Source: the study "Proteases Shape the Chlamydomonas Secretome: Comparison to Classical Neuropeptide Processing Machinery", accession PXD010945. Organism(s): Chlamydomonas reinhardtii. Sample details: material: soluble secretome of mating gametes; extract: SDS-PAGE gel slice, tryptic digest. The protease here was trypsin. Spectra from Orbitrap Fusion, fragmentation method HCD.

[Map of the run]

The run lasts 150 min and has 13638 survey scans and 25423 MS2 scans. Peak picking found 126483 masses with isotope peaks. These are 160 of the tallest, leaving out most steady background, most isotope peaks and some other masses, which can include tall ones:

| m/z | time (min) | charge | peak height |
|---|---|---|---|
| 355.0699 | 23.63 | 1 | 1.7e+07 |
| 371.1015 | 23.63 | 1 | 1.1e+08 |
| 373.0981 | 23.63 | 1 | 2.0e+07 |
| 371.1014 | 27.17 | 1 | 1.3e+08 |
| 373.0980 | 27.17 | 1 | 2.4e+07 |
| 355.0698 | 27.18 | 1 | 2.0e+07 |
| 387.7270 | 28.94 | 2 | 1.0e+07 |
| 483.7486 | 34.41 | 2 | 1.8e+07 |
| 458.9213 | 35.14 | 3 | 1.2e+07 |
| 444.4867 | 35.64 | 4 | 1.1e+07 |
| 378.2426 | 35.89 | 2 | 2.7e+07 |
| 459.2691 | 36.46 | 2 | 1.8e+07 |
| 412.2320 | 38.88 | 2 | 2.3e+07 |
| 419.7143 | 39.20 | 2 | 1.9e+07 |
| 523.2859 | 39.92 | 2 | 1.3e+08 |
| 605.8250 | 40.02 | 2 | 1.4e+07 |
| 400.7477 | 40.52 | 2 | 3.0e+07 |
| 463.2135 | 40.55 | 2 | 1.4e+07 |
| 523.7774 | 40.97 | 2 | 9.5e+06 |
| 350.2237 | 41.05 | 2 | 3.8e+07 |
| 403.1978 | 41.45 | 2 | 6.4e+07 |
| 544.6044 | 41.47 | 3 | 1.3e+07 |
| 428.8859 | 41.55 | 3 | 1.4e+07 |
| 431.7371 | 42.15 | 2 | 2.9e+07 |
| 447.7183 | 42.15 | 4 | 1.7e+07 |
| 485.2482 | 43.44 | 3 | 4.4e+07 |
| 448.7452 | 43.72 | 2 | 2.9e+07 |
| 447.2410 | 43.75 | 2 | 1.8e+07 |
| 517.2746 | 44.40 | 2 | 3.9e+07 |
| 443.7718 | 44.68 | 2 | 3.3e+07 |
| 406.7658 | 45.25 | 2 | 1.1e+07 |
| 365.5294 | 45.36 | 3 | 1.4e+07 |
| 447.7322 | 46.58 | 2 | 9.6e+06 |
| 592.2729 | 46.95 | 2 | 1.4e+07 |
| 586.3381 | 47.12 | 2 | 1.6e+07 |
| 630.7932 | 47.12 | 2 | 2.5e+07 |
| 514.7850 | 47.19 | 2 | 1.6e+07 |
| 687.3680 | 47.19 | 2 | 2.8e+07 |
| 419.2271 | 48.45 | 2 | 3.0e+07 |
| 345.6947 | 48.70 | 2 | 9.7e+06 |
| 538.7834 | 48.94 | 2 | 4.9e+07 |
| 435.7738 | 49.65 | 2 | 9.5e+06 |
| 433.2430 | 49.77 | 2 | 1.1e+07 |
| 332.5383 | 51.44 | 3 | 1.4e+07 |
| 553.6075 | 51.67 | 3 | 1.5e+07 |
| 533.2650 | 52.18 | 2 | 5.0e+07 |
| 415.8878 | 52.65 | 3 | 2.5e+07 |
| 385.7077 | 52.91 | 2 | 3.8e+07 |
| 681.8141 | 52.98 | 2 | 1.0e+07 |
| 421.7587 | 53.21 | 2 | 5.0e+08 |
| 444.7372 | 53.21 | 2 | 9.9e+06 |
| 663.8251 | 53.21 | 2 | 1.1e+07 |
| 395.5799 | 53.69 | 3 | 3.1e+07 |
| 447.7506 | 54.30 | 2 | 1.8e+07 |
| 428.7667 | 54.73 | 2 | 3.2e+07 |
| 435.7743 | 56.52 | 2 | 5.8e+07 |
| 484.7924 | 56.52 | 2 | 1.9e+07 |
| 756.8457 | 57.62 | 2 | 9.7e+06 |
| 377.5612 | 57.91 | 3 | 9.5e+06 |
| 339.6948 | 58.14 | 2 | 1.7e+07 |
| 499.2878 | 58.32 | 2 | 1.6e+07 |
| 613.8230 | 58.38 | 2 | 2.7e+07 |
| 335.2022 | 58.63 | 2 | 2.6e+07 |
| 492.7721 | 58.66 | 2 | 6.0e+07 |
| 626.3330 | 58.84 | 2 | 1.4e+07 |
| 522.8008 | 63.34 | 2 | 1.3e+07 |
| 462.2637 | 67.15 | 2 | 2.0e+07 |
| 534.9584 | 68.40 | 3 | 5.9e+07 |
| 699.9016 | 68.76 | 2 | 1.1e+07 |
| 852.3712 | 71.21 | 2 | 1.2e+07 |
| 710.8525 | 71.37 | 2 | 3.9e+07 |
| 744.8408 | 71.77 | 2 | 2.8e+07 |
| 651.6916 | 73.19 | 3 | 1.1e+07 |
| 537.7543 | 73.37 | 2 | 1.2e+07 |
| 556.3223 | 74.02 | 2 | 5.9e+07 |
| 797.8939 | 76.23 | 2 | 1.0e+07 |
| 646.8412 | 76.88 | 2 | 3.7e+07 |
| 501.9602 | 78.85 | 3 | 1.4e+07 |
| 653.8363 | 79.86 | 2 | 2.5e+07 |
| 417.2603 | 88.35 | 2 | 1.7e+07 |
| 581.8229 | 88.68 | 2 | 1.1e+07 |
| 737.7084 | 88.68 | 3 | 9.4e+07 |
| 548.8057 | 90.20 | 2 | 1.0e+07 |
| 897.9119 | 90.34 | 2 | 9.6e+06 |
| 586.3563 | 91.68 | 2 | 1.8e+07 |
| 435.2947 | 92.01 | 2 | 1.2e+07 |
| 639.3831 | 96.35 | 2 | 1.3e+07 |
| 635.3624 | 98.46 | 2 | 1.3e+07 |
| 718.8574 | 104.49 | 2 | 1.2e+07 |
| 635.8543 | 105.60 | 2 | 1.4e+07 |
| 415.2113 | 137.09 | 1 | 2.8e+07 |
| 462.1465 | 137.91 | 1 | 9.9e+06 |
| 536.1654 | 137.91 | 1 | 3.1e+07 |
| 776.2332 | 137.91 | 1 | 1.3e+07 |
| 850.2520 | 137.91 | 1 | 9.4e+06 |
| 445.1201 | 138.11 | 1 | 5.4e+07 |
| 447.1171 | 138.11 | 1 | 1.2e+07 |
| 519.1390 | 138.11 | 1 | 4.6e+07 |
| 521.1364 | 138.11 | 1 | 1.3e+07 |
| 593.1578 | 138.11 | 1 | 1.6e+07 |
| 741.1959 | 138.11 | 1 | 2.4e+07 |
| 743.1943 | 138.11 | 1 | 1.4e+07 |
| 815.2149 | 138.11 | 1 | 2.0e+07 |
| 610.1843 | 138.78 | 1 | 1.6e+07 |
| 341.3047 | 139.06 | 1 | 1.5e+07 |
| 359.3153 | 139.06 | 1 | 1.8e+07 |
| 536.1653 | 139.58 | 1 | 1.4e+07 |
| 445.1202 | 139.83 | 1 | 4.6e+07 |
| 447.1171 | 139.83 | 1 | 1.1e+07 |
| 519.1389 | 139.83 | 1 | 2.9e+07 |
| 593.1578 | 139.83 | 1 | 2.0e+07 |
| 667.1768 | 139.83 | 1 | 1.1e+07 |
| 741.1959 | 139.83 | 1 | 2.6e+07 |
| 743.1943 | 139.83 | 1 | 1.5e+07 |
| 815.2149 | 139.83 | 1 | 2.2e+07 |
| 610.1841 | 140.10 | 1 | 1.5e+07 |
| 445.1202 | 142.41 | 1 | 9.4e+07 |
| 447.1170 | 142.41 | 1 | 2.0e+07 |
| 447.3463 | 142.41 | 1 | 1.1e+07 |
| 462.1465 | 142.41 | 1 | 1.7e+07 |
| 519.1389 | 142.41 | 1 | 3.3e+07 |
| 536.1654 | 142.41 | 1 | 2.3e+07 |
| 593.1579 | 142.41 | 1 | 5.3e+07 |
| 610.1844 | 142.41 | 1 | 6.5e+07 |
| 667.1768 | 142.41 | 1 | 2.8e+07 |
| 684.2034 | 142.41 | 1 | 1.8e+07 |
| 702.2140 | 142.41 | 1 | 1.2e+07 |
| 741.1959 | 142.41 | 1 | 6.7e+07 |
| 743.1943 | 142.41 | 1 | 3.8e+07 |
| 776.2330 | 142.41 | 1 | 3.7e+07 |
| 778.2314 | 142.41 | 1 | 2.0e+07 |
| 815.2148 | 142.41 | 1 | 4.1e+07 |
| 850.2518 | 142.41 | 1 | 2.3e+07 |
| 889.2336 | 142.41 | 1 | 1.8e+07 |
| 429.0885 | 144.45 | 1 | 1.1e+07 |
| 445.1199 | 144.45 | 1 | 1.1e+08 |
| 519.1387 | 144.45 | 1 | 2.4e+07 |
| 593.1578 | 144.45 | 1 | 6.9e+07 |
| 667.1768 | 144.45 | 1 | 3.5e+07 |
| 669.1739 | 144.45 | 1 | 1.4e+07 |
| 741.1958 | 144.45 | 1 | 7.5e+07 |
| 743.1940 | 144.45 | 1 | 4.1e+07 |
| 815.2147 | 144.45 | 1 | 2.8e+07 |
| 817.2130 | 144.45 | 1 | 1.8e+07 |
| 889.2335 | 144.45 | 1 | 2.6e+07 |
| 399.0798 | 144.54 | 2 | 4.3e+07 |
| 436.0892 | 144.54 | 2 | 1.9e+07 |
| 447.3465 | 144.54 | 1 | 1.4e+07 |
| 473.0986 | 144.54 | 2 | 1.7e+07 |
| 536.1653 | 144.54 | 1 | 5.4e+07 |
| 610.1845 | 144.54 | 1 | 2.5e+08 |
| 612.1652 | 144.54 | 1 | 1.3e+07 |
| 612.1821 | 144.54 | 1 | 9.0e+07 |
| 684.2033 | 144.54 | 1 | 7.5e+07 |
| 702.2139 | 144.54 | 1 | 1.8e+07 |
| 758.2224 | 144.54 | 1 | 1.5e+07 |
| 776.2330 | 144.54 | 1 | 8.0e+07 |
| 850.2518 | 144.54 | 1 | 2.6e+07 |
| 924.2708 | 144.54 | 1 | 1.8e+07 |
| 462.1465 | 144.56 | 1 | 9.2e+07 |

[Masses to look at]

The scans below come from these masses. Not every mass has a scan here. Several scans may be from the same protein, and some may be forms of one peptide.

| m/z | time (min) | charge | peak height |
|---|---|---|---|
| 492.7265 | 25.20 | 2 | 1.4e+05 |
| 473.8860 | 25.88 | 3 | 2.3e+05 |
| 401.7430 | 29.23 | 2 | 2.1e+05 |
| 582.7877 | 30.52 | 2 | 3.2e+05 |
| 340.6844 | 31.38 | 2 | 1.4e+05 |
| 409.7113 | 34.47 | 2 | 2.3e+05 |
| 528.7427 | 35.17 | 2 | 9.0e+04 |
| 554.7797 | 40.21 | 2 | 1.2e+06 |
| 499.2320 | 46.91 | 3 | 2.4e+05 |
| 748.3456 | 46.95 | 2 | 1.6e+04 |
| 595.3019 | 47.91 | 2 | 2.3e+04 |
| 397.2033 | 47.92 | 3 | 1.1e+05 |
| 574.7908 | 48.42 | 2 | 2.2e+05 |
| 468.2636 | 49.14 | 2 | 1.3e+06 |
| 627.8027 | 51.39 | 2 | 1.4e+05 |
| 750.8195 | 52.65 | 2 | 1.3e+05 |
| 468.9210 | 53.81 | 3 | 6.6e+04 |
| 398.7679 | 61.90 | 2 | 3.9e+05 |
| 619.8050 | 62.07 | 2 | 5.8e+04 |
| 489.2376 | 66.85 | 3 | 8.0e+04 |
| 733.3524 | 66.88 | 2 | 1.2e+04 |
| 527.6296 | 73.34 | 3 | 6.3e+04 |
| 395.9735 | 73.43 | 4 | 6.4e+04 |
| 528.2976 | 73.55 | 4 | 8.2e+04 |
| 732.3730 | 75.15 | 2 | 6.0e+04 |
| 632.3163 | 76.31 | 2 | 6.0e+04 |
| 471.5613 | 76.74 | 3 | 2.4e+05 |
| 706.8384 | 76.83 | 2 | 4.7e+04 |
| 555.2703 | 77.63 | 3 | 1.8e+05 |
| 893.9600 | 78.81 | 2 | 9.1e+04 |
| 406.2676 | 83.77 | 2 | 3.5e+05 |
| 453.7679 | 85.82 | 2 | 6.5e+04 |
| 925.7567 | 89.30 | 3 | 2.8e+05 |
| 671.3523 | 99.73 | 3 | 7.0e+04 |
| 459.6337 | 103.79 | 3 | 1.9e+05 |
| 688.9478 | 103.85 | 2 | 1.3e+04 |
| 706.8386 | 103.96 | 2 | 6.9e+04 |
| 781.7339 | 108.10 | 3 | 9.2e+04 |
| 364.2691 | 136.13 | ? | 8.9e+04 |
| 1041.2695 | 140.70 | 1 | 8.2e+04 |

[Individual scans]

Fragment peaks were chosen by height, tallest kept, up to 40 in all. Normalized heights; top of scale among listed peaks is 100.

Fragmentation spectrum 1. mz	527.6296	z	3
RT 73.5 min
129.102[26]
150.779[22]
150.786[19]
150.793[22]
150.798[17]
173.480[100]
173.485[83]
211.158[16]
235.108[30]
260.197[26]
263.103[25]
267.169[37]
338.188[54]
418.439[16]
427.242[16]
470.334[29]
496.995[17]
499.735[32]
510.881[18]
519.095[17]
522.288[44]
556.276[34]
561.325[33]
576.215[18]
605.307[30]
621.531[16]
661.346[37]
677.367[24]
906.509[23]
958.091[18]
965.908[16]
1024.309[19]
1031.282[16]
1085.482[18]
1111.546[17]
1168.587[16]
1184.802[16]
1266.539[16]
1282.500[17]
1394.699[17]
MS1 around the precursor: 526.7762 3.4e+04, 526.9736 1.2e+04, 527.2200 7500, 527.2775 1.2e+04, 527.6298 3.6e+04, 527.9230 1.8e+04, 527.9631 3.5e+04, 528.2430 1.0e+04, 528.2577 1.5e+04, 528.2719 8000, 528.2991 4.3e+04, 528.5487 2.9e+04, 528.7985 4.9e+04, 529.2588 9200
Best candidate: GLRPHNYC(+57.02)LPILK
Chance of being right: 0.90
Identified fragments: y2 at 260.20, y4 at 470.33, y7 at 906.51, b5 at 561.33, b6++ at 338.19, b8++ at 499.74, b9 at 1111.55, b9++ at 556.28, b11++ at 661.35, y1-H2O at 129.10

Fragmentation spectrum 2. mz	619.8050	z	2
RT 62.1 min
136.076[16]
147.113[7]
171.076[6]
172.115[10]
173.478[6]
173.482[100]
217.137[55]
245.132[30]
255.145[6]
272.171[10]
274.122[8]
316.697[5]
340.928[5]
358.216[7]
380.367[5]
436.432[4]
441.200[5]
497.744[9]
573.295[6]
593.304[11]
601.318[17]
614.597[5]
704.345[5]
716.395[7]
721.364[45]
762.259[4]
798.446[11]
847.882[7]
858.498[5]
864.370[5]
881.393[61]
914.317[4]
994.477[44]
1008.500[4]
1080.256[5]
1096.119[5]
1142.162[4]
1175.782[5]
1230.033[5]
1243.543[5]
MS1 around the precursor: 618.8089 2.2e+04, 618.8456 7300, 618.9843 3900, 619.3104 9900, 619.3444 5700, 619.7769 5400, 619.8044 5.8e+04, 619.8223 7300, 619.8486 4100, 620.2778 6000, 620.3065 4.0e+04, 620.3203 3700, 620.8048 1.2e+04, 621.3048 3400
Best candidate: MIIC(+57.02)GASAYPR
Chance of being right: 0.99
Identified fragments: y2 at 272.17, y5 at 593.30, y7 at 721.36, y8 at 881.39, y8++ at 441.20, y9 at 994.48, y9++ at 497.74, b2 at 245.13, b3 at 358.22, y2-NH3 at 255.15, y8-NH3 at 864.37, a2 at 217.14, int IC(+57.02) at 274.12, imm. Y at 136.08

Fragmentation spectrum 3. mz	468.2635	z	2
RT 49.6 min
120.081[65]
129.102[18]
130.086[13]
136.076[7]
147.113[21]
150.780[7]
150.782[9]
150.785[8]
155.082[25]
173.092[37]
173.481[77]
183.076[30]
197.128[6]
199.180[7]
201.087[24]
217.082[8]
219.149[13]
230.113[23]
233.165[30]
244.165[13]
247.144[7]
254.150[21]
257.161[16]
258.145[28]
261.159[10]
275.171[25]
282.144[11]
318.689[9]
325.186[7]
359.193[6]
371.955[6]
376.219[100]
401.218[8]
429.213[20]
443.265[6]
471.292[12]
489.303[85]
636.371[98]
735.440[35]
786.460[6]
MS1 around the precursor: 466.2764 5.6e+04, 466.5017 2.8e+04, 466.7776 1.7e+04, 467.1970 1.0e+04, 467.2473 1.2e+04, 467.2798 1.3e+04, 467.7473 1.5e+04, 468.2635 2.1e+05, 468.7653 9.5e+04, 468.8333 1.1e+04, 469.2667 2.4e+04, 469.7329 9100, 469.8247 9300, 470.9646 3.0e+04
Best candidate: EAVFITQK
Chance of being right: 0.99
Identified fragments: y1 at 147.11, y2 at 275.17, y3 at 376.22, y4 at 489.30, y5 at 636.37, y5++ at 318.69, y6 at 735.44, b2 at 201.09, y1-H2O at 129.10, y1-NH3 at 130.09, y2-H2O at 257.16, y2-NH3 at 258.15, y3-NH3 at 359.19, y4-H2O at 471.29, b2-H2O at 183.08, b3-H2O at 282.14, b4-H2O at 429.21, a2 at 173.09, int VF-CO at 219.15, int TQ at 230.11, int FI-CO at 233.17, int VF at 247.14, int FI at 261.16, imm. F at 120.08

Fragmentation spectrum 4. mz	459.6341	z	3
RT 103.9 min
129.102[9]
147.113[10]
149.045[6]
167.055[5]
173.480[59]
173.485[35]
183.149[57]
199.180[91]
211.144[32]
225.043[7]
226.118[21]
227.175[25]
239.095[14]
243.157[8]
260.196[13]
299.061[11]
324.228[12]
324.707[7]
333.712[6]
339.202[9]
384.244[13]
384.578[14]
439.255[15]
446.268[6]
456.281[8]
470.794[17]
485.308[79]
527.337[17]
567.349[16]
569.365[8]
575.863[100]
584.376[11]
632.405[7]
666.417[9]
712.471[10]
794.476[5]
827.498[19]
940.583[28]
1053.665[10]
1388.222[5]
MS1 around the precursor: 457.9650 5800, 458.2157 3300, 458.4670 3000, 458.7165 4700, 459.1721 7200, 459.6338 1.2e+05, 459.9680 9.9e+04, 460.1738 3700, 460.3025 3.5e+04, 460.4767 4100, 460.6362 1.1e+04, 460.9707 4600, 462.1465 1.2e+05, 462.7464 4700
Best candidate: LLPLLDKVPQLK
Chance of being right: 0.99
Identified fragments: y1 at 147.11, y2 at 260.20, y4 at 485.31, y4++ at 243.16, y5 at 584.38, y6 at 712.47, y7 at 827.50, y8 at 940.58, y8++ at 470.79, y9 at 1053.67, y9++ at 527.34, y10++ at 575.86, y10+++ at 384.24, y11++ at 632.41, b2 at 227.18, b3 at 324.23, y1-H2O at 129.10, y5-NH3 at 567.35, a2 at 199.18, int LP-CO at 183.15, int LP at 211.14, int PQ at 226.12, int PQL at 339.20, int PLLD at 439.26, int LDKV at 456.28, int PLLDKV at 666.42, y10+++ isotope at 384.58

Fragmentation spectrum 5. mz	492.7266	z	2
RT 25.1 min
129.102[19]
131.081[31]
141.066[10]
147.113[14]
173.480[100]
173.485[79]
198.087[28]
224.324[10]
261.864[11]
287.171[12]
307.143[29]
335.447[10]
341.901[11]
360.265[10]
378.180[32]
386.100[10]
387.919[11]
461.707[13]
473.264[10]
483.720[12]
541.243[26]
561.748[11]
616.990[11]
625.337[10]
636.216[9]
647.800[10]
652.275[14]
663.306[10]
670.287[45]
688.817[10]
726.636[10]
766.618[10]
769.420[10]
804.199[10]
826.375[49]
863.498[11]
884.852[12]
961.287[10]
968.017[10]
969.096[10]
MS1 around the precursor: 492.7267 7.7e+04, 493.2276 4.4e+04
Best candidate: GTGVEYAC(+57.02)K
Chance of being right: 0.99
Identified fragments: y1 at 147.11, y2 at 307.14, y3 at 378.18, y4 at 541.24, y5 at 670.29, y7 at 826.38, y1-H2O at 129.10, y5-H2O at 652.28, b2-H2O at 141.07, b3-H2O at 198.09, a2 at 131.08, precursor-H2O++ at 483.72

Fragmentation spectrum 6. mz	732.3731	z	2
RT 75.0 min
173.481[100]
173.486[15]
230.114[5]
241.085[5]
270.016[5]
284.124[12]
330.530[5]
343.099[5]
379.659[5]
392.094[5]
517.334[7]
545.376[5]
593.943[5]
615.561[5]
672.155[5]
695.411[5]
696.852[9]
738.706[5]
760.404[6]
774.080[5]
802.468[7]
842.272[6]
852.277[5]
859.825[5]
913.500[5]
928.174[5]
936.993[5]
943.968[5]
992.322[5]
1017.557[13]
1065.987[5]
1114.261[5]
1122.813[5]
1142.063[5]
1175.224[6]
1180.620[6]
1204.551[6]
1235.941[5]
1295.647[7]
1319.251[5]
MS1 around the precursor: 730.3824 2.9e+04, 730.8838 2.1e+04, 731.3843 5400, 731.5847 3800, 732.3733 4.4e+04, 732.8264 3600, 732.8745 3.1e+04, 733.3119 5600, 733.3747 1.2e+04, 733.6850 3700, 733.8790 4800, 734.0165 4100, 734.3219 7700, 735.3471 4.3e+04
Best candidate: APDYSQGEVSGLLK
Chance of being right: 0.99
Identified fragments: y5 at 517.33, y8 at 802.47, y10 at 1017.56, y11 at 1180.62, y12 at 1295.65, y13++ at 696.85, b3 at 284.12, b12 at 1204.55, y9-NH3 at 913.50

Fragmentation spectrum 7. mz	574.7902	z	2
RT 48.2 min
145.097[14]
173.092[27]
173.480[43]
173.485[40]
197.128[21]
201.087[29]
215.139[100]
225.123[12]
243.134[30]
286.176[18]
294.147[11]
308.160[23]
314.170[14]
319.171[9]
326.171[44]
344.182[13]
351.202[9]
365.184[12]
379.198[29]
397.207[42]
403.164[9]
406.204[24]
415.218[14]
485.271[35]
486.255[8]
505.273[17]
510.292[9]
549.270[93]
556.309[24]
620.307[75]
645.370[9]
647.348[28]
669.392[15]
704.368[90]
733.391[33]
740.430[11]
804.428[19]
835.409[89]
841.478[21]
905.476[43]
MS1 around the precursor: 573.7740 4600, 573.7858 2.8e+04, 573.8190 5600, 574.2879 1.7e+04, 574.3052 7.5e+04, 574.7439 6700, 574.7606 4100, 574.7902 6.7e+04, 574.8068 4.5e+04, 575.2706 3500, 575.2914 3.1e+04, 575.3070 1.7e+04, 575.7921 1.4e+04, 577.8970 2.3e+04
Best candidate: EAIMGAAVSGSR
Chance of being right: 0.99
Identified fragments: y3 at 319.17, y4 at 406.20, y5 at 505.27, y7 at 647.35, y8 at 704.37, y9 at 835.41, b2 at 201.09, b3 at 314.17, a2 at 173.09, a3 at 286.18
Likely co-fragmented peptide: EITALAPSAM(+15.99)K/2 at m/z 574.31, with b2 at 243.13, y2 at 294.15, b3 at 344.18, y3 at 365.18, b4 at 415.22, y5 at 549.27, y6 at 620.31, y7 at 733.39, y8 at 804.43, y9 at 905.48

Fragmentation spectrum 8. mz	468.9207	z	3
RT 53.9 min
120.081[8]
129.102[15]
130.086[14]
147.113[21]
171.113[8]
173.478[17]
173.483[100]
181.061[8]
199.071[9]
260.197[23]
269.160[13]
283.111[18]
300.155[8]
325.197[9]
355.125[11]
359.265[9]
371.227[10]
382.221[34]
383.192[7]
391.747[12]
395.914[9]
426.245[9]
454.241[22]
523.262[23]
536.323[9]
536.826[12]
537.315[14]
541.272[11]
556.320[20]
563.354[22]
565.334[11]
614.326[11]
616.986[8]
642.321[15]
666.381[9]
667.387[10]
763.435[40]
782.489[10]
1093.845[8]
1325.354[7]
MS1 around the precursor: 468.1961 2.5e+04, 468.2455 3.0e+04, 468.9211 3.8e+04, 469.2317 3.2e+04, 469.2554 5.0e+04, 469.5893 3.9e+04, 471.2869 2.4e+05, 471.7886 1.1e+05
Best candidate: RPAESTPTTLGFK
Chance of being right: 0.99
Identified fragments: y1 at 147.11, y5 at 565.33, y6 at 666.38, y7 at 763.44, y7++ at 382.22, b3 at 325.20, b4 at 454.24, b5 at 541.27, b6 at 642.32, y1-H2O at 129.10, y1-NH3 at 130.09, b5-H2O at 523.26, a4 at 426.25, a6 at 614.33, int TPT at 300.16, imm. F at 120.08

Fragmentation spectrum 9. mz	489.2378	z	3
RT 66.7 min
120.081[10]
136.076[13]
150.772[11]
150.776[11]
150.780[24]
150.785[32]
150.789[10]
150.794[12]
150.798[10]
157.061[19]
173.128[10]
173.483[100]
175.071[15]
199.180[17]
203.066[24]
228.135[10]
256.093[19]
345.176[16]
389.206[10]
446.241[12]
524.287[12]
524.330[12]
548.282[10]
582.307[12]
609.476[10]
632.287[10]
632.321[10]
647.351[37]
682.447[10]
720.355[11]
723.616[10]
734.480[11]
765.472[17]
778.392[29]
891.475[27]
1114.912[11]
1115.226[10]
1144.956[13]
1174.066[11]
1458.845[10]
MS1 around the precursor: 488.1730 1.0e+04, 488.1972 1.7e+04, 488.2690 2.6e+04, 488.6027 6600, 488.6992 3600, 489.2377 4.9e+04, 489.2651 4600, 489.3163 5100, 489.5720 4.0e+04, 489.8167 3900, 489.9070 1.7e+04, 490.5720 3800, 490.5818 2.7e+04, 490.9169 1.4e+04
Best candidate: SDDTGVLMVTHYK
Chance of being right: 0.99
Identified fragments: y4 at 548.28, y5 at 647.35, y6 at 778.39, y7 at 891.48, y7++ at 446.24, y9++ at 524.29, y11++ at 632.32, b2 at 203.07, a2 at 175.07, imm. Y at 136.08

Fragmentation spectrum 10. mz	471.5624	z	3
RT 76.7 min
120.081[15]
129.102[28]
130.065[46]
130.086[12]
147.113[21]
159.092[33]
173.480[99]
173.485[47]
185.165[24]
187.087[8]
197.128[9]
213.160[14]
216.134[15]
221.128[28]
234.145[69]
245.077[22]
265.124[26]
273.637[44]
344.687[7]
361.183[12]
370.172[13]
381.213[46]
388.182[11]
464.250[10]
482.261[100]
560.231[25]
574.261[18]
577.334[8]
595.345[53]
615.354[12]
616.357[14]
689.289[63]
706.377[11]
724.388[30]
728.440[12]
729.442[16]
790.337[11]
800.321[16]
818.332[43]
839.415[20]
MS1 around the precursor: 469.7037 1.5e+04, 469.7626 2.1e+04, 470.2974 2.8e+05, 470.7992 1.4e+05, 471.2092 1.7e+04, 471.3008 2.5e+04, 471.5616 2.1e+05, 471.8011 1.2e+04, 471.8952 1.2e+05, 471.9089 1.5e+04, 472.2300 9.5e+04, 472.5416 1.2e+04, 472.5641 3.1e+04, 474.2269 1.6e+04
Best candidate: KGDSWDELTFSK
Chance of being right: 0.99
Identified fragments: y1 at 147.11, y2 at 234.15, y3 at 381.21, y4 at 482.26, y5 at 595.35, y6 at 724.39, y7 at 839.42, b4 at 388.18, b5 at 574.26, b6 at 689.29, b7 at 818.33, y1-H2O at 129.10, y1-NH3 at 130.09, y2-H2O at 216.13, y4-H2O at 464.25, y5-H2O at 577.33, y6-H2O at 706.38, b4-H2O at 370.17, b7-H2O at 800.32, a7 at 790.34, int DE at 245.08, imm. F at 120.08, imm. W at 159.09

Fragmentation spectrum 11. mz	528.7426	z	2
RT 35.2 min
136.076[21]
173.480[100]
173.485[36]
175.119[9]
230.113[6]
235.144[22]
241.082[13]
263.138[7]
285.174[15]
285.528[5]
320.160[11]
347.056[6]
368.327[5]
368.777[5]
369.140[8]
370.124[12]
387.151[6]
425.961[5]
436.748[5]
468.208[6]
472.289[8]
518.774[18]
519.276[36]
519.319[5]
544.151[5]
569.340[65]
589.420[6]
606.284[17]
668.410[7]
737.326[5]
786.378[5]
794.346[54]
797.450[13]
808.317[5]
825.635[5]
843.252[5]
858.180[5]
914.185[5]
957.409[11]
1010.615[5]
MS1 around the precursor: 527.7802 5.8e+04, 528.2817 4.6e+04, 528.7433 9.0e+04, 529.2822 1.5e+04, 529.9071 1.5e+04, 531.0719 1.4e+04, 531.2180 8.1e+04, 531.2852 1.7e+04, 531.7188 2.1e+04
Best candidate: VYGMSAGSER
Chance of being right: 0.99
Identified fragments: y1 at 175.12, y6 at 606.28, y7 at 737.33, y8 at 794.35, y9 at 957.41, b2 at 263.14, b3 at 320.16, a2 at 235.14, imm. Y at 136.08
Likely co-fragmented peptide: QEEVPPTVR/2 at m/z 527.78, with b3 at 387.15, y4 at 472.29, y5 at 569.34, y6 at 668.41, y7 at 797.45

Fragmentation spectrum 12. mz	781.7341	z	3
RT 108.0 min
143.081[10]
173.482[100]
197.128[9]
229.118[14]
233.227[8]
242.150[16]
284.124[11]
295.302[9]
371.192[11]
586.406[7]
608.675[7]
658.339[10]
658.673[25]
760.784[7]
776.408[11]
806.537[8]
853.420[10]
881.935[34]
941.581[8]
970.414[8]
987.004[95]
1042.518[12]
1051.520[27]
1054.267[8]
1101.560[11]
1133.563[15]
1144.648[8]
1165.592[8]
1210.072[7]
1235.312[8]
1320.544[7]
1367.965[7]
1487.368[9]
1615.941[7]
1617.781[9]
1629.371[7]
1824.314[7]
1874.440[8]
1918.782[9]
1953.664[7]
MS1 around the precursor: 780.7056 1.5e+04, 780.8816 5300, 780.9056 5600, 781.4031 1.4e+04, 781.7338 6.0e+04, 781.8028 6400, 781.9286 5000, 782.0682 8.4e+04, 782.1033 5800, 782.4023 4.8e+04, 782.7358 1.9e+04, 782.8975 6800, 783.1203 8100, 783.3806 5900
Best candidate: AAVEPLGSEEVKDLETC(+57.02)LAGVR
Chance of being right: 0.90
Identified fragments: y7 at 776.41, y10 at 1133.56, y15++ at 853.42, y16++ at 881.94, y18++ at 987.00, y19++ at 1051.52, b2 at 143.08, b3 at 242.15, b4 at 371.19, y6-NH3 at 658.34, y19-H2O++ at 1042.52, int VE at 229.12

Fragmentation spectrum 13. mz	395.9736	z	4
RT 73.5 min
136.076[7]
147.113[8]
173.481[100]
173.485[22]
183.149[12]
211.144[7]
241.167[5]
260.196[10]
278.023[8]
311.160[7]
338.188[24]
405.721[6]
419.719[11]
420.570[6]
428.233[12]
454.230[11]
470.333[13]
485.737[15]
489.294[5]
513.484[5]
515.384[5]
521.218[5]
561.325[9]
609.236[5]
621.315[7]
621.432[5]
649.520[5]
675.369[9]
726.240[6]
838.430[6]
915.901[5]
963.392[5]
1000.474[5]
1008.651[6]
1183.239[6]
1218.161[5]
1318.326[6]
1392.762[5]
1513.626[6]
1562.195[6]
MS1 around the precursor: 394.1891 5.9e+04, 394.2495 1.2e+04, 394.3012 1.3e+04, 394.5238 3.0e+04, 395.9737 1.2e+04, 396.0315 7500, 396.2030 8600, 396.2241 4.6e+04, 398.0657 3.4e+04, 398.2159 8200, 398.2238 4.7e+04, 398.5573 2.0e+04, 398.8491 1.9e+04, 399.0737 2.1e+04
The same neutral mass as scan 1, at another charge and at about the same time. The peaks in common include scan 1's b5, b6++, y2 and y4.
Best candidate: GLRPHNYC(+57.02)LPILK
Chance of being right: 0.99
Identified fragments: y1 at 147.11, y2 at 260.20, y4 at 470.33, b5 at 561.33, b6 at 675.37, b6++ at 338.19, b7 at 838.43, b7++ at 419.72, imm. Y at 136.08

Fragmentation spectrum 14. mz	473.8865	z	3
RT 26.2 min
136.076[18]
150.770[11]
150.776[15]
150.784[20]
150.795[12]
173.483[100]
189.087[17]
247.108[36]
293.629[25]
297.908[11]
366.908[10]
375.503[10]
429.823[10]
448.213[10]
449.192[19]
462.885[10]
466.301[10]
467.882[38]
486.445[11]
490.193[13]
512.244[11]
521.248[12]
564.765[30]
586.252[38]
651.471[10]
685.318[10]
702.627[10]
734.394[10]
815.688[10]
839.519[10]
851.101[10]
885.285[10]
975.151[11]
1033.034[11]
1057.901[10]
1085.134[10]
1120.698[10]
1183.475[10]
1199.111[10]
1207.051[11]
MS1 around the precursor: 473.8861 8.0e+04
Best candidate: QYSEQVVHNC(+57.02)R
Chance of being right: 0.99
Identified fragments: y3 at 449.19, y4 at 586.25, y4++ at 293.63, y5 at 685.32, y8++ at 521.25, y9++ at 564.77, y7-NH3++ at 448.21, y8-H2O++ at 512.24, b4-H2O at 490.19, precursor-H2O+++ at 467.88, imm. Y at 136.08

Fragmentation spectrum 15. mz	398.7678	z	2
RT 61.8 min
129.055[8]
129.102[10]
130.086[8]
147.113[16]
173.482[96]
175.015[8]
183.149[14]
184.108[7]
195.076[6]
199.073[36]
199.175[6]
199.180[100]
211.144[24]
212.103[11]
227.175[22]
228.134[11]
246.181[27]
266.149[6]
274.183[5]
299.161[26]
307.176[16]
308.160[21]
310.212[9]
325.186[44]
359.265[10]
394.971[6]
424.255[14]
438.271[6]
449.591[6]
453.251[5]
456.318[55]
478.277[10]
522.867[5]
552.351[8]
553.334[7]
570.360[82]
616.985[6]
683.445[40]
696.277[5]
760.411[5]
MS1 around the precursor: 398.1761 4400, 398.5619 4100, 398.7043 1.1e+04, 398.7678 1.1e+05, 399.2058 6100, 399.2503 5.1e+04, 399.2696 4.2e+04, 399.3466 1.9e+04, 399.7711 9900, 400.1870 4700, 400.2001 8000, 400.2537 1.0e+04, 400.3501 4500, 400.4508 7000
Best candidate: LLNPIVK
Chance of being right: 0.99
Identified fragments: y1 at 147.11, y2 at 246.18, y3 at 359.27, y4 at 456.32, y5 at 570.36, y6 at 683.45, b2 at 227.18, b4 at 438.27, y1-H2O at 129.10, y1-NH3 at 130.09, y5-NH3 at 553.33, a2 at 199.18, int PI-CO at 183.15, int NP-CO at 184.11, int PI at 211.14, int NP at 212.10, int LN at 228.13, int PIV at 310.21, int LNP at 325.19, int NPIV at 424.26

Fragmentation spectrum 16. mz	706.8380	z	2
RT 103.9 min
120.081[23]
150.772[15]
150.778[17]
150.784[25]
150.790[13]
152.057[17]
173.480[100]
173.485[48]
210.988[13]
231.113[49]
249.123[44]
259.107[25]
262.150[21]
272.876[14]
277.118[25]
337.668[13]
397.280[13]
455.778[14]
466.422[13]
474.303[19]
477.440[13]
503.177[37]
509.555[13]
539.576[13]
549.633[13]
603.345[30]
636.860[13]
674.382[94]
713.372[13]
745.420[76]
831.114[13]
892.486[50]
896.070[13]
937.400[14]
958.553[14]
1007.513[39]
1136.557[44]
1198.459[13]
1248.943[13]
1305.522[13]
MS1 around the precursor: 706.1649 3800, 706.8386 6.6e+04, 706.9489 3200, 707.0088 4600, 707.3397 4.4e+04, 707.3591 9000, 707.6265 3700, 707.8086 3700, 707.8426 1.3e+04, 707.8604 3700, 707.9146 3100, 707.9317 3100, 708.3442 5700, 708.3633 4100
Best candidate: EFEDFAAELVSR
Chance of being right: 0.99
Identified fragments: y2 at 262.15, y4 at 474.30, y5 at 603.35, y6 at 674.38, y7 at 745.42, y8 at 892.49, y9 at 1007.51, y10 at 1136.56, b2 at 277.12, b2-H2O at 259.11, b4-H2O at 503.18, a2 at 249.12, imm. F at 120.08

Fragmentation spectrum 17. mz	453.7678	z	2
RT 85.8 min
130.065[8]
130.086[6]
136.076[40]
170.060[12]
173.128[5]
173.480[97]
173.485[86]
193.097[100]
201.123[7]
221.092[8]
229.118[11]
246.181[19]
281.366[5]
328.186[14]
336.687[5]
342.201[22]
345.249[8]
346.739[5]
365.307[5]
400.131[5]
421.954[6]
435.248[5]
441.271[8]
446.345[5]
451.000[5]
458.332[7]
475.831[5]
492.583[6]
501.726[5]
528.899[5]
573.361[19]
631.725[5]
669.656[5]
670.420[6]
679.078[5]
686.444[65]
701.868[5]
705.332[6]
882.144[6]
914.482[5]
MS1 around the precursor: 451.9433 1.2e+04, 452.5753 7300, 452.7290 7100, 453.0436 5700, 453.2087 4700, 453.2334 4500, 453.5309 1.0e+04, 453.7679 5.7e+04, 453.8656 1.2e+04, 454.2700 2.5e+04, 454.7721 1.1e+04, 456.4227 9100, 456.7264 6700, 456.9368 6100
Best candidate: GYLDLVVK
Chance of being right: 0.99
Identified fragments: y2 at 246.18, y3 at 345.25, y4 at 458.33, y5 at 573.36, y6 at 686.44, b2 at 221.09, y1-NH3 at 130.09, a2 at 193.10, int LD-CO at 201.12, int LD at 229.12, int DLV at 328.19, int LDL at 342.20, int LDLV at 441.27, imm. Y at 136.08

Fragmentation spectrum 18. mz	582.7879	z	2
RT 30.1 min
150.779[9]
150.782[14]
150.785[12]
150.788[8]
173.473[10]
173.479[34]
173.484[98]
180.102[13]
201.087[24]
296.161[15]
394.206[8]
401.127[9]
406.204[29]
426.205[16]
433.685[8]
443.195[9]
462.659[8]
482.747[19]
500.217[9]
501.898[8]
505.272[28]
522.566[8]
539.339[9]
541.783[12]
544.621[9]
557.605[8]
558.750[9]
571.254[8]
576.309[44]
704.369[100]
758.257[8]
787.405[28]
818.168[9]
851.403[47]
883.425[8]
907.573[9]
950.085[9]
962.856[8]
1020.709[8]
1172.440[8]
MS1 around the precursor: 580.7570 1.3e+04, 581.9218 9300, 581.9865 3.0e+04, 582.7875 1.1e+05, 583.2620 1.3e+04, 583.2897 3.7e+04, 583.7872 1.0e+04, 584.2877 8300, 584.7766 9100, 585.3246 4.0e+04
Compared with scan 7, the neutral mass is about 16.00 Da heavier. The peaks in common include scan 7's b2, y4, y5 and y8. Moved by the same mass: that scan's y9 to 851.40.
Best candidate: EAIM(+15.99)GAAVSGSR
Chance of being right: 0.99
Identified fragments: y4 at 406.20, y5 at 505.27, y6 at 576.31, y8 at 704.37, y9 at 851.40, y9++ at 426.21, y10++ at 482.75, b2 at 201.09, y9-CH4SO at 787.41, y9-CH4SO++ at 394.21, b3-H2O at 296.16, b4-H2O at 443.20, b5-H2O at 500.22, b6-H2O at 571.25

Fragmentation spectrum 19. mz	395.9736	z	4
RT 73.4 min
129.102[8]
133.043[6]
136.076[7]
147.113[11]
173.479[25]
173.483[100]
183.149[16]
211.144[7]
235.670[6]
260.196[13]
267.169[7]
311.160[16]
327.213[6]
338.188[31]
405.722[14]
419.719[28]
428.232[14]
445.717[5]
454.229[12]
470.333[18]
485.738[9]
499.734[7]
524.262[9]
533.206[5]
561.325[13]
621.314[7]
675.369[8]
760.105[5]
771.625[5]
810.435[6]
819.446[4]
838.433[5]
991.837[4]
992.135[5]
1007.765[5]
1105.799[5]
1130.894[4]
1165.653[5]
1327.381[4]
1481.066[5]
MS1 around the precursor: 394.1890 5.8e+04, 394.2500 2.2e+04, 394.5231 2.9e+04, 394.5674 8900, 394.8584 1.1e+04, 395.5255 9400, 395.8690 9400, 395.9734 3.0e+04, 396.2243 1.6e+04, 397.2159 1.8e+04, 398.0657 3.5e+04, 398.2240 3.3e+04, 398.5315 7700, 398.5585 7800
The same precursor as scan 13 and at about the same time. Shared peaks include scan 13's b5, b6, b6++, b7, b7++, y1, y2 and y4.
Best candidate: GLRPHNYC(+57.02)LPILK
Chance of being right: 0.99
Identified fragments: y1 at 147.11, y2 at 260.20, y4 at 470.33, y4++ at 235.67, b3 at 327.21, b5 at 561.33, b6 at 675.37, b6++ at 338.19, b7 at 838.43, b7++ at 419.72, b8++ at 499.73, y1-H2O at 129.10, a7 at 810.44, imm. C(cam) at 133.04, imm. Y at 136.08

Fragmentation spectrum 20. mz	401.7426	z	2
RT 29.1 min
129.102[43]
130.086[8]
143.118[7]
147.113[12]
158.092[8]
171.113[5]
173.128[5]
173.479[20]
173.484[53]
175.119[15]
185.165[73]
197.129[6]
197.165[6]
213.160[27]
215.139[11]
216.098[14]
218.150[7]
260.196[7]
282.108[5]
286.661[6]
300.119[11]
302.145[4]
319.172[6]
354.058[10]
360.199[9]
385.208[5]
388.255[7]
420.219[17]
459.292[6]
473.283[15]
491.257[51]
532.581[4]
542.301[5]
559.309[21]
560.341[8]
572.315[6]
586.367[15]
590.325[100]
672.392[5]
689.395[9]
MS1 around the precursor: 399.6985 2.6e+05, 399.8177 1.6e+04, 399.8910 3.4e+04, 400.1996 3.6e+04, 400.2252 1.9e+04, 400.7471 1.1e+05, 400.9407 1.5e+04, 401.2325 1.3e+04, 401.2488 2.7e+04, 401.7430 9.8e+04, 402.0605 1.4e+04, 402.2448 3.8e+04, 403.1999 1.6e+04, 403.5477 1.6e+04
Best candidate: LVVATSGR
Chance of being right: 0.99
Identified fragments: y1 at 175.12, y3 at 319.17, y4 at 420.22, y5 at 491.26, y6 at 590.33, y7 at 689.40, b2 at 213.16, y1-NH3 at 158.09, y3-NH3 at 302.15, y6-H2O at 572.32, y6-H2O++ at 286.66, a2 at 185.17, int VA-CO at 143.12, int VA at 171.11

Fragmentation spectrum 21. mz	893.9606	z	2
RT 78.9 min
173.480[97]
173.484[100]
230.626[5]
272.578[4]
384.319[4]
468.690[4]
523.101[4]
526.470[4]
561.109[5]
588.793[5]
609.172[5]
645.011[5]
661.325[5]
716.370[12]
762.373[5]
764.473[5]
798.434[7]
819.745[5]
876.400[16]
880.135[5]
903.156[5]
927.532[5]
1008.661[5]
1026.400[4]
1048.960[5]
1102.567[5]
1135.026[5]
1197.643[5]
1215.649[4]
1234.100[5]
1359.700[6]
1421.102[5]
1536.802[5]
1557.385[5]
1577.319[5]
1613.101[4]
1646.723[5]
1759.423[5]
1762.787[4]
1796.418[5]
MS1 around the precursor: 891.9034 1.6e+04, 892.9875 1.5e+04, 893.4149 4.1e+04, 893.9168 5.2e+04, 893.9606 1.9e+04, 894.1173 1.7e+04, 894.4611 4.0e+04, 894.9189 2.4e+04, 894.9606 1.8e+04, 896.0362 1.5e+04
Best candidate: IGADASGLLIC(+57.02)PSQQTR
Chance of being right: 0.90
Identified fragments: y6 at 716.37, y7 at 876.40, y9 at 1102.57, y10 at 1215.65, y12 at 1359.70, b9 at 798.43, y10-H2O at 1197.64

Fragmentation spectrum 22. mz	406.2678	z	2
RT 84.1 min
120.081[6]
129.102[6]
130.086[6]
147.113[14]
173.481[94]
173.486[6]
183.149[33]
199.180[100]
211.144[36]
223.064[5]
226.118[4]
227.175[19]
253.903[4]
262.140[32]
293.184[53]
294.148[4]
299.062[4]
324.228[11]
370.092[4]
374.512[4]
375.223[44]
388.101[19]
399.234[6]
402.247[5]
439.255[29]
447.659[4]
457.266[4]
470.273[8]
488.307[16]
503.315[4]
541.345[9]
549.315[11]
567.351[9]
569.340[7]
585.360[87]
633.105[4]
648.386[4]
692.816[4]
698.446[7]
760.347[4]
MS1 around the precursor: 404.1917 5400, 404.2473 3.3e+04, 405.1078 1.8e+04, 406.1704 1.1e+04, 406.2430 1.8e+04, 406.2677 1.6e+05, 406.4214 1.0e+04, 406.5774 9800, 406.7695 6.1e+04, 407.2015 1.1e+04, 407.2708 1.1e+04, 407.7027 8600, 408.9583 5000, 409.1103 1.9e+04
Relative to scan 4, this peptide measures about 565.36 Da lighter. The peaks in common include scan 4's b2, b3 and y1. Moved by the same mass, divided by the ion's charge: scan 4's y7 to 262.14 (y2 here), y8 to 375.22 (y3 here), y9 to 488.31 (y4 here), y10++ to 293.18 (y5++ here).
Best candidate: LLPLLDK
Chance of being right: 0.99
Identified fragments: y1 at 147.11, y2 at 262.14, y3 at 375.22, y4 at 488.31, y5 at 585.36, y5++ at 293.18, y6 at 698.45, b2 at 227.18, b3 at 324.23, y1-H2O at 129.10, y1-NH3 at 130.09, y5-H2O at 567.35, a2 at 199.18, int LP-CO at 183.15, int LP at 211.14, int PLLD at 439.26

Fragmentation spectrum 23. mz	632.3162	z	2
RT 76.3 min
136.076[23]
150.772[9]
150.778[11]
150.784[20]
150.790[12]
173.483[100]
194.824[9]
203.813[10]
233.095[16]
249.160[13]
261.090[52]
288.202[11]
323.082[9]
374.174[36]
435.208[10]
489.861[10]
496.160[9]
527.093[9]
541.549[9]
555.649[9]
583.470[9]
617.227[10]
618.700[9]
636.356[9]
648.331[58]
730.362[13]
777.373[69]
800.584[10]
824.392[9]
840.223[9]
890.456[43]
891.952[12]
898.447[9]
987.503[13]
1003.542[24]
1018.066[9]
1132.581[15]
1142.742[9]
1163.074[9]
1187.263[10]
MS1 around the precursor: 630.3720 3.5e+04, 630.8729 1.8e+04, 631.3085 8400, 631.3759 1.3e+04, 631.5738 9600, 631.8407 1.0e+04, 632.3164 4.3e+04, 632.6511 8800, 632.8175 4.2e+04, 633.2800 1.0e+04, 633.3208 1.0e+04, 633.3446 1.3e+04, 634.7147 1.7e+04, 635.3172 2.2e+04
Best candidate: MELLEGSSELR
Chance of being right: 0.99
Identified fragments: y2 at 288.20, y6 at 648.33, y7 at 777.37, y8 at 890.46, y9 at 1003.54, y10 at 1132.58, b2 at 261.09, b3 at 374.17, a2 at 233.10

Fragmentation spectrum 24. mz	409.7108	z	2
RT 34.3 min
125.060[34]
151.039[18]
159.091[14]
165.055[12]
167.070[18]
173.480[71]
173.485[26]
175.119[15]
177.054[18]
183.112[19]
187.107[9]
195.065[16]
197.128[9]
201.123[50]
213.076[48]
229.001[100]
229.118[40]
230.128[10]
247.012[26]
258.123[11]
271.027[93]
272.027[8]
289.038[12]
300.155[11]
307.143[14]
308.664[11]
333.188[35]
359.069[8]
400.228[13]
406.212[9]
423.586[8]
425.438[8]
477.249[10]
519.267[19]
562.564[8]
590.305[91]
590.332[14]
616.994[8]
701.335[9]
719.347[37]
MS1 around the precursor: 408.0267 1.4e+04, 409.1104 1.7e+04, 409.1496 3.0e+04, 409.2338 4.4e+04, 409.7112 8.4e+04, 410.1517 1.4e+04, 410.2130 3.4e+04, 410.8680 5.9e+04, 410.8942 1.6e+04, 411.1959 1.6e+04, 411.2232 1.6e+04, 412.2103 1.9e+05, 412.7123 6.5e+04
Best candidate: VEAWASR
Chance of being right: 0.99
Identified fragments: y1 at 175.12, y3 at 333.19, y4 at 519.27, y5 at 590.31, y6 at 719.35, b2 at 229.12, b3 at 300.16, y6-H2O at 701.34, a2 at 201.12, imm. W at 159.09

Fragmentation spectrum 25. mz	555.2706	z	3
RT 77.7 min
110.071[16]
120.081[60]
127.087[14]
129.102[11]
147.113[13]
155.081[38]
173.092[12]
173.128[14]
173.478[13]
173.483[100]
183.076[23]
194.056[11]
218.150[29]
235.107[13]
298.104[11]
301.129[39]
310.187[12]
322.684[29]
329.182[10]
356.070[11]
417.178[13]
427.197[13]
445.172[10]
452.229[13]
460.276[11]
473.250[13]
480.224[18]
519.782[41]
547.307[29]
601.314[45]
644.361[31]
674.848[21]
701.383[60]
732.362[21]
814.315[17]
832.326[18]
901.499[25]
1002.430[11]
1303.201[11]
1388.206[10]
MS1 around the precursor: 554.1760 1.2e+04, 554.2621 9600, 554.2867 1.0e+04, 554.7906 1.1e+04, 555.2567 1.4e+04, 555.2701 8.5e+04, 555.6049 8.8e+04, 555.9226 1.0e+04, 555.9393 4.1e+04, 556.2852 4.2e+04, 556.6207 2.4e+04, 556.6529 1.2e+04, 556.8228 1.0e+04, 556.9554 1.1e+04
Best candidate: EADFYHSLGPSLEAK
Chance of being right: 0.99
Identified fragments: y1 at 147.11, y2 at 218.15, y4 at 460.28, y5 at 547.31, y6 at 644.36, y6++ at 322.68, y7 at 701.38, y9 at 901.50, y10++ at 519.78, y11++ at 601.31, y12++ at 674.85, y13++ at 732.36, y1-H2O at 129.10, y3-H2O at 329.18, b2-H2O at 183.08, b3-H2O at 298.10, b4-H2O at 445.17, b7-H2O at 832.33, b9-H2O at 1002.43, a2 at 173.09, int GP-CO at 127.09, int GP at 155.08, int YH at 301.13, imm. H at 110.07, imm. F at 120.08

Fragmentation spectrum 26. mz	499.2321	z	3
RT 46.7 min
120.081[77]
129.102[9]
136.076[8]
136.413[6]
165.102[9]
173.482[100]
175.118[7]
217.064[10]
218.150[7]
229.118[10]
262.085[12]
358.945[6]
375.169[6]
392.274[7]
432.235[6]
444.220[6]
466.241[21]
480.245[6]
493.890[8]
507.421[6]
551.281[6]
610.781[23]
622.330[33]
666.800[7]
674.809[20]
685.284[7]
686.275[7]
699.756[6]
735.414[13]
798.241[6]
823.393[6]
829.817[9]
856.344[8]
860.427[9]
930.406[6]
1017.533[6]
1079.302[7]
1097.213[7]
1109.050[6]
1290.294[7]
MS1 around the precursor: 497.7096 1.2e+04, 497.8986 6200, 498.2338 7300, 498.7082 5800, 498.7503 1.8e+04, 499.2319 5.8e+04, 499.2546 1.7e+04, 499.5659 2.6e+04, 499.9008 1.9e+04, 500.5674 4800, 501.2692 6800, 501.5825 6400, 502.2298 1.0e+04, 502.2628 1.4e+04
Best candidate: FQRPGEDDADFAK
Chance of being right: 0.99
Identified fragments: y2 at 218.15, y4 at 480.25, y5 at 551.28, y11++ at 610.78, y12++ at 674.81, b3 at 432.24, y1-H2O at 129.10, imm. F at 120.08
Likely co-fragmented peptide: M(+15.99)NLGVGAYR/2 at m/z 498.75, with y1 at 175.12, b2 at 262.09, b3 at 375.17, y4 at 466.24, y6 at 622.33, y7 at 735.41

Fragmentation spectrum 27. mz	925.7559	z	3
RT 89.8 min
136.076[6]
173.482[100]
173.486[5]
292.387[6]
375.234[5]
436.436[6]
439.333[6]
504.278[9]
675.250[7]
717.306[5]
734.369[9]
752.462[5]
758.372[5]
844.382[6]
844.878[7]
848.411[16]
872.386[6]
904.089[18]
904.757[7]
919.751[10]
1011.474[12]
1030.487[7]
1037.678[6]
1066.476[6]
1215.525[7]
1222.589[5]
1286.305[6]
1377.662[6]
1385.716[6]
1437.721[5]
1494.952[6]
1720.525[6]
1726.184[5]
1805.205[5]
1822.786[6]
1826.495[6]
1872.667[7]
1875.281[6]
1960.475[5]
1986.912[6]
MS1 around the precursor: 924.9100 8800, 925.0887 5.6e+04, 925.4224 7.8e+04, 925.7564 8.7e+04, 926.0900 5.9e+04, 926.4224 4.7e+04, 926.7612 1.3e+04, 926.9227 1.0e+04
Best candidate: unassigned
Part of the spectrum fits: KFEVYSFEGPGVAM(+15.99)GM(+15.99)YNTEESIR/3 at m/z 925.09, with y3 at 375.23, y4 at 504.28, y6 at 734.37, y7 at 848.41, y8 at 1011.47, b8 at 1030.49, y10 at 1215.53

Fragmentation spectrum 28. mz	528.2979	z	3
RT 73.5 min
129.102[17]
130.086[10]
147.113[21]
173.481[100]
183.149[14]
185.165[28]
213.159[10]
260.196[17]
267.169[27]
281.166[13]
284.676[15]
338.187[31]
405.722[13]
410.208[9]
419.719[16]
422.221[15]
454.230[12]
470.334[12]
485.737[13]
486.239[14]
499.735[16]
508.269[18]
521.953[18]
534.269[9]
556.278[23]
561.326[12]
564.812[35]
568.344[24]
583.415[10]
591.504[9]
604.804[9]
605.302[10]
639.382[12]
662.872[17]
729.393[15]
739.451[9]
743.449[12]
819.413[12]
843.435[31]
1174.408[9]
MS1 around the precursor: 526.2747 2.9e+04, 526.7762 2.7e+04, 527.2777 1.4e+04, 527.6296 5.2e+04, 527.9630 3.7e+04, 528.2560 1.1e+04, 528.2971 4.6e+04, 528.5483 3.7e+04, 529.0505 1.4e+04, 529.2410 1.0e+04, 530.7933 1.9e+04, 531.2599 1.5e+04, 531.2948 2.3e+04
Best candidate: GLRPHNYC(+57.02)LPILK with an M+2 precursor
Chance of being right: 0.99
Identified fragments: y1 at 147.11, y2 at 260.20, y4 at 470.33, y5 at 583.42, y6 at 743.45, b5 at 561.33, b5++ at 281.17, b6++ at 338.19, b7++ at 419.72, b8++ at 499.74, b9++ at 556.28, b10++ at 604.80, y1-H2O at 129.10, y1-NH3 at 130.09, precursor-NH3+++ at 521.95, b10++ isotope at 605.30

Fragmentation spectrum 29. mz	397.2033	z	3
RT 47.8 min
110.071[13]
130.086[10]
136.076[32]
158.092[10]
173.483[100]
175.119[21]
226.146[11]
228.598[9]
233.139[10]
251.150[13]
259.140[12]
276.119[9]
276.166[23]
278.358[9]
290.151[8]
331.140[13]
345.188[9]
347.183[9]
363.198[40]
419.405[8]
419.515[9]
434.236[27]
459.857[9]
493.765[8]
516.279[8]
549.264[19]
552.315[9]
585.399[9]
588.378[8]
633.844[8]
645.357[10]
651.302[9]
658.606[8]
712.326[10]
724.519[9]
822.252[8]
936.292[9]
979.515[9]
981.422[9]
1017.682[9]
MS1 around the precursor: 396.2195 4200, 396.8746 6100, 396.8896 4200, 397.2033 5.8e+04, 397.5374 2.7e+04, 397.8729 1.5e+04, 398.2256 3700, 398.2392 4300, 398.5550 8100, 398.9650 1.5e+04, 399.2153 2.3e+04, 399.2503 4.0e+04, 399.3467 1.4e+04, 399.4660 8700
Best candidate: NLHLYDASTR
Chance of being right: 0.99
Identified fragments: y1 at 175.12, y2 at 276.17, y3 at 363.20, y4 at 434.24, y5 at 549.26, y6 at 712.33, y1-NH3 at 158.09, y2-NH3 at 259.14, y3-H2O at 345.19, b3-H2O at 347.18, imm. H at 110.07, imm. Y at 136.08

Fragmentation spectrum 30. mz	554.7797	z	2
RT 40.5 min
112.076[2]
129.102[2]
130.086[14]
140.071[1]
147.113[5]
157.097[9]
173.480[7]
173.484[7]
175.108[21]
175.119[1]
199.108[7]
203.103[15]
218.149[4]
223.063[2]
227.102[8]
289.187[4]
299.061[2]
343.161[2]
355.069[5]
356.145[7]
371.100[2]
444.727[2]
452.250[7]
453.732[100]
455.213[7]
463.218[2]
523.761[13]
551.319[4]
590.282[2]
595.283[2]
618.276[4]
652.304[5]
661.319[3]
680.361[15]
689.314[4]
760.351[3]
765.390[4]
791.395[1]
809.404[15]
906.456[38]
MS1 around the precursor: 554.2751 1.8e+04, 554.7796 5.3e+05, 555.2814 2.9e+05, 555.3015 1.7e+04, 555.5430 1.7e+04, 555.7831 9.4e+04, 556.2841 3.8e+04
Best candidate: TTPEEVYAAK
Chance of being right: 0.99
Identified fragments: y1 at 147.11, y2 at 218.15, y3 at 289.19, y4 at 452.25, y5 at 551.32, y6 at 680.36, y7 at 809.40, y8 at 906.46, y8++ at 453.73, b2 at 203.10, y1-H2O at 129.10, y1-NH3 at 130.09, y7-H2O at 791.40, y8-H2O++ at 444.73, a2 at 175.11, int TP at 199.11, int PE at 227.10, int PEE at 356.15, int PEEV at 455.21, int EVYA at 463.22, int PEEVY at 618.28, int PEEVYA at 689.31

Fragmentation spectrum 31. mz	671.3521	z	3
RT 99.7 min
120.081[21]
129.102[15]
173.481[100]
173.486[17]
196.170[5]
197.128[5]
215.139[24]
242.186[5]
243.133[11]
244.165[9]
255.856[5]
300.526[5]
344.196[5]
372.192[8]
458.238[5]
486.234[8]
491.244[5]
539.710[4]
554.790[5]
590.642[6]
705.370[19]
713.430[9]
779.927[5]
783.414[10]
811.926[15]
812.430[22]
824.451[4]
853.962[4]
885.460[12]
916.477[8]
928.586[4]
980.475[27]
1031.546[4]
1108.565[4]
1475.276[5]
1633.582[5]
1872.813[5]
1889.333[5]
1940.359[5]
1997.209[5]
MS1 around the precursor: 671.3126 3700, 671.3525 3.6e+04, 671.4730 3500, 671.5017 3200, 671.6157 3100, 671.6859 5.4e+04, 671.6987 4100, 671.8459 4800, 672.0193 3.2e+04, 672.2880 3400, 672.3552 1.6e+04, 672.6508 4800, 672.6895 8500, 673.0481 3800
Best candidate: ELFGGVSTLKPLESYM(+15.99)PK
Chance of being right: 0.90
Identified fragments: y2 at 244.17, y8 at 980.48, y9 at 1108.57, y9++ at 554.79, y12++ at 705.37, y14++ at 783.41, y15++ at 811.93, y16++ at 885.46, y16+++ at 590.64, b2 at 243.13, y1-H2O at 129.10, y8-CH4SO at 916.48, y15-CH4SO++ at 779.93, b3-H2O at 372.19, b5-H2O at 486.23, a2 at 215.14, imm. F at 120.08, y15++ isotope at 812.43

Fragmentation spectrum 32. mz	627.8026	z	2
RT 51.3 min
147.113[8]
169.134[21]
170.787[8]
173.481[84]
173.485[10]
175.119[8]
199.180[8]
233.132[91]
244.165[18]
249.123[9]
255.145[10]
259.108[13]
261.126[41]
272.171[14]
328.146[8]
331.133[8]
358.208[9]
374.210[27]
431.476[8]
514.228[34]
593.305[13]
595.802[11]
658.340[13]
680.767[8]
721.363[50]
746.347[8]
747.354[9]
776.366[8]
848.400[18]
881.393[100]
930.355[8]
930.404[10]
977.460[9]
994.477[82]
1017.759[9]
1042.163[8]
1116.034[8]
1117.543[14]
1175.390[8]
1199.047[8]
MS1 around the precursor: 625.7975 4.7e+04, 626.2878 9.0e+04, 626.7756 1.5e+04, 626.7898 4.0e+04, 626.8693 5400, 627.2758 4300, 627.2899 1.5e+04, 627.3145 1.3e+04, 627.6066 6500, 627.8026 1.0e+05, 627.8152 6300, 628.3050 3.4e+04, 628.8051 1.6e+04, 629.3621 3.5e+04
Against scan 2, this peptide measures about 16.00 Da heavier. The peaks in common include scan 2's y2, y5, y7, y8 and y9. Moved by the same mass: that scan's b2 to 261.13, b3 to 374.21.
Best candidate: M(+15.99)IIC(+57.02)GASAYPR
Chance of being right: 0.99
Identified fragments: y1 at 175.12, y2 at 272.17, y5 at 593.31, y7 at 721.36, y8 at 881.39, y9 at 994.48, b2 at 261.13, b3 at 374.21, y2-NH3 at 255.15, a2 at 233.13, precursor-CH4SO++ at 595.80

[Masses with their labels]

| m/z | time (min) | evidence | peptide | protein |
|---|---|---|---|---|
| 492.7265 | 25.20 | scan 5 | GTGVEYAC(+57.02)K | Gliding motility related CaM kinase (Q6V8K6) |
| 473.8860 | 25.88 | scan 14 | QYSEQVVHNC(+57.02)R | Serine hydroxymethyltransferase (A0A2K3DQH9) |
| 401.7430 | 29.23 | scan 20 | LVVATSGR | Uncharacterized protein (A0A2K3DTR4) |
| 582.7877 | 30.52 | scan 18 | EAIM(+15.99)GAAVSGSR | Dihydroorotase, mitochondrial (A0A2K3D822) |
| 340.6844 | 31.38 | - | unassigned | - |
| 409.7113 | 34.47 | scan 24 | VEAWASR | Serine hydroxymethyltransferase (A0A2K3DQH9) |
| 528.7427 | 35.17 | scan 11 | VYGMSAGSER | Uncharacterized protein (A0A2K3DTR4) |
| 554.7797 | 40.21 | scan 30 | TTPEEVYAAK | Dihydroorotase, mitochondrial (A0A2K3D822) |
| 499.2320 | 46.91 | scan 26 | FQRPGEDDADFAK | Aminotransferase class I/classII large domain-containing protein (A0A2K3E6X1) |
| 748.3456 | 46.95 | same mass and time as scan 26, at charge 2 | FQRPGEDDADFAK | Aminotransferase class I/classII large domain-containing protein (A0A2K3E6X1) |
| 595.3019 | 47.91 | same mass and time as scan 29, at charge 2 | NLHLYDASTR | Uncharacterized protein (A0A2K3DTR4) |
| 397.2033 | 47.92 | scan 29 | NLHLYDASTR | Uncharacterized protein (A0A2K3DTR4) |
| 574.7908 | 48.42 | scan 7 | EAIMGAAVSGSR | Dihydroorotase, mitochondrial (A0A2K3D822) |
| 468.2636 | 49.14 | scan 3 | EAVFITQK | Dihydroorotase, mitochondrial (A0A2K3D822) |
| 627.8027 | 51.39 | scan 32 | M(+15.99)IIC(+57.02)GASAYPR | Serine hydroxymethyltransferase (A0A2K3DQH9) |
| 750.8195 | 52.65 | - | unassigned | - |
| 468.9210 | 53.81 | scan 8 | RPAESTPTTLGFK | Uncharacterized protein (A0A2K3E0W8) |
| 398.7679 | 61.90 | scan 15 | LLNPIVK | Aminotransferase class I/classII large domain-containing protein (A0A2K3E6X1) |
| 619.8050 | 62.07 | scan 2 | MIIC(+57.02)GASAYPR | Serine hydroxymethyltransferase (A0A2K3DQH9) |
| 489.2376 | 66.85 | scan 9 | SDDTGVLMVTHYK | Uncharacterized protein (A8ITJ3) |
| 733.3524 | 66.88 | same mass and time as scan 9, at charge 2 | SDDTGVLMVTHYK | Uncharacterized protein (A8ITJ3) |
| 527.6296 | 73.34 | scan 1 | GLRPHNYC(+57.02)LPILK | Dihydroorotase, mitochondrial (A0A2K3D822) |
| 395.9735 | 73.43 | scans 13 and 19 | GLRPHNYC(+57.02)LPILK | Dihydroorotase, mitochondrial (A0A2K3D822) |
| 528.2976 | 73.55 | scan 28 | GLRPHNYC(+57.02)LPILK with an M+2 precursor | Dihydroorotase, mitochondrial (A0A2K3D822) |
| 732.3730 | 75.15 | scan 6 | APDYSQGEVSGLLK | FAD-binding FR-type domain-containing protein (A0A2K3D8R9) |
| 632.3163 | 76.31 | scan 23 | MELLEGSSELR | C2 domain-containing protein (A8JGI8) |
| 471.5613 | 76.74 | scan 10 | KGDSWDELTFSK | Pherophorin domain-containing protein (A0A2K3DD77) |
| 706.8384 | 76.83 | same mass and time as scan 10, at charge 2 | KGDSWDELTFSK | Pherophorin domain-containing protein (A0A2K3DD77) |
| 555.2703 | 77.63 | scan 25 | EADFYHSLGPSLEAK | Aminotransferase class I/classII large domain-containing protein (A0A2K3E6X1) |
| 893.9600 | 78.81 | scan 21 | IGADASGLLIC(+57.02)PSQQTR | Coatomer subunit alpha (A0A2K3CZA0) |
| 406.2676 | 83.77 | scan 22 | LLPLLDK | Dihydroorotase, mitochondrial (A0A2K3D822) |
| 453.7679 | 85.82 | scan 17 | GYLDLVVK | FAD-binding FR-type domain-containing protein (A0A2K3D8R9) |
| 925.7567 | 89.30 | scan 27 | unassigned | - |
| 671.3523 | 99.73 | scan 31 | ELFGGVSTLKPLESYM(+15.99)PK | Uncharacterized protein (A0A2K3DRI2) |
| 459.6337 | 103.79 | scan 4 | LLPLLDKVPQLK | Dihydroorotase, mitochondrial (A0A2K3D822) |
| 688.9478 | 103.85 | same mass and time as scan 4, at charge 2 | LLPLLDKVPQLK | Dihydroorotase, mitochondrial (A0A2K3D822) |
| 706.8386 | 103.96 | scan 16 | EFEDFAAELVSR | Uncharacterized protein (A0A2K3DRI2) |
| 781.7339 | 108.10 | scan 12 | AAVEPLGSEEVKDLETC(+57.02)LAGVR | Uncharacterized protein (A0A2K3DRI2) |
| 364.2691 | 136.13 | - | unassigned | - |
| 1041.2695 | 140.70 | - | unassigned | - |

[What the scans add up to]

- Scans 1, 3, 4, 7, 13, 18, 19, 22, 28 and 30: 6 peptides of Dihydroorotase, mitochondrial (CHLRE_11g467550v5, A0A2K3D822). These scans cover residues 128-137, 196-215, 257-269 and 275-286 of its 390 residues.
- Scans 2, 14, 24 and 32: 3 peptides of Serine hydroxymethyltransferase (CHLRE_06g293950v5, A0A2K3DQH9). These scans cover residues 199-209, 331-341 and 468-474 of its 488 residues.
- Scans 6 and 17: 2 peptides of FAD-binding FR-type domain-containing protein (CHLRE_11g481126v5, A0A2K3D8R9). These scans cover residues 125-132 and 224-237 of its 249 residues.
- Scans 11, 20 and 29: 3 peptides of Uncharacterized protein (CHLRE_04g215750v5, A0A2K3DTR4). These scans cover residues 43-52 and 148-165 of its 342 residues.
- Scans 12, 16 and 31: 3 peptides of Uncharacterized protein (CHLRE_06g308850v5, A0A2K3DRI2). These scans cover residues 114-131, 135-146 and 167-188 of its 236 residues.
- Scans 15, 25 and 26: 3 peptides of Aminotransferase class I/classII large domain-containing protein (CHLRE_01g034050v5, A0A2K3E6X1). These scans cover residues 265-271, 295-309 and 340-352 of its 410 residues.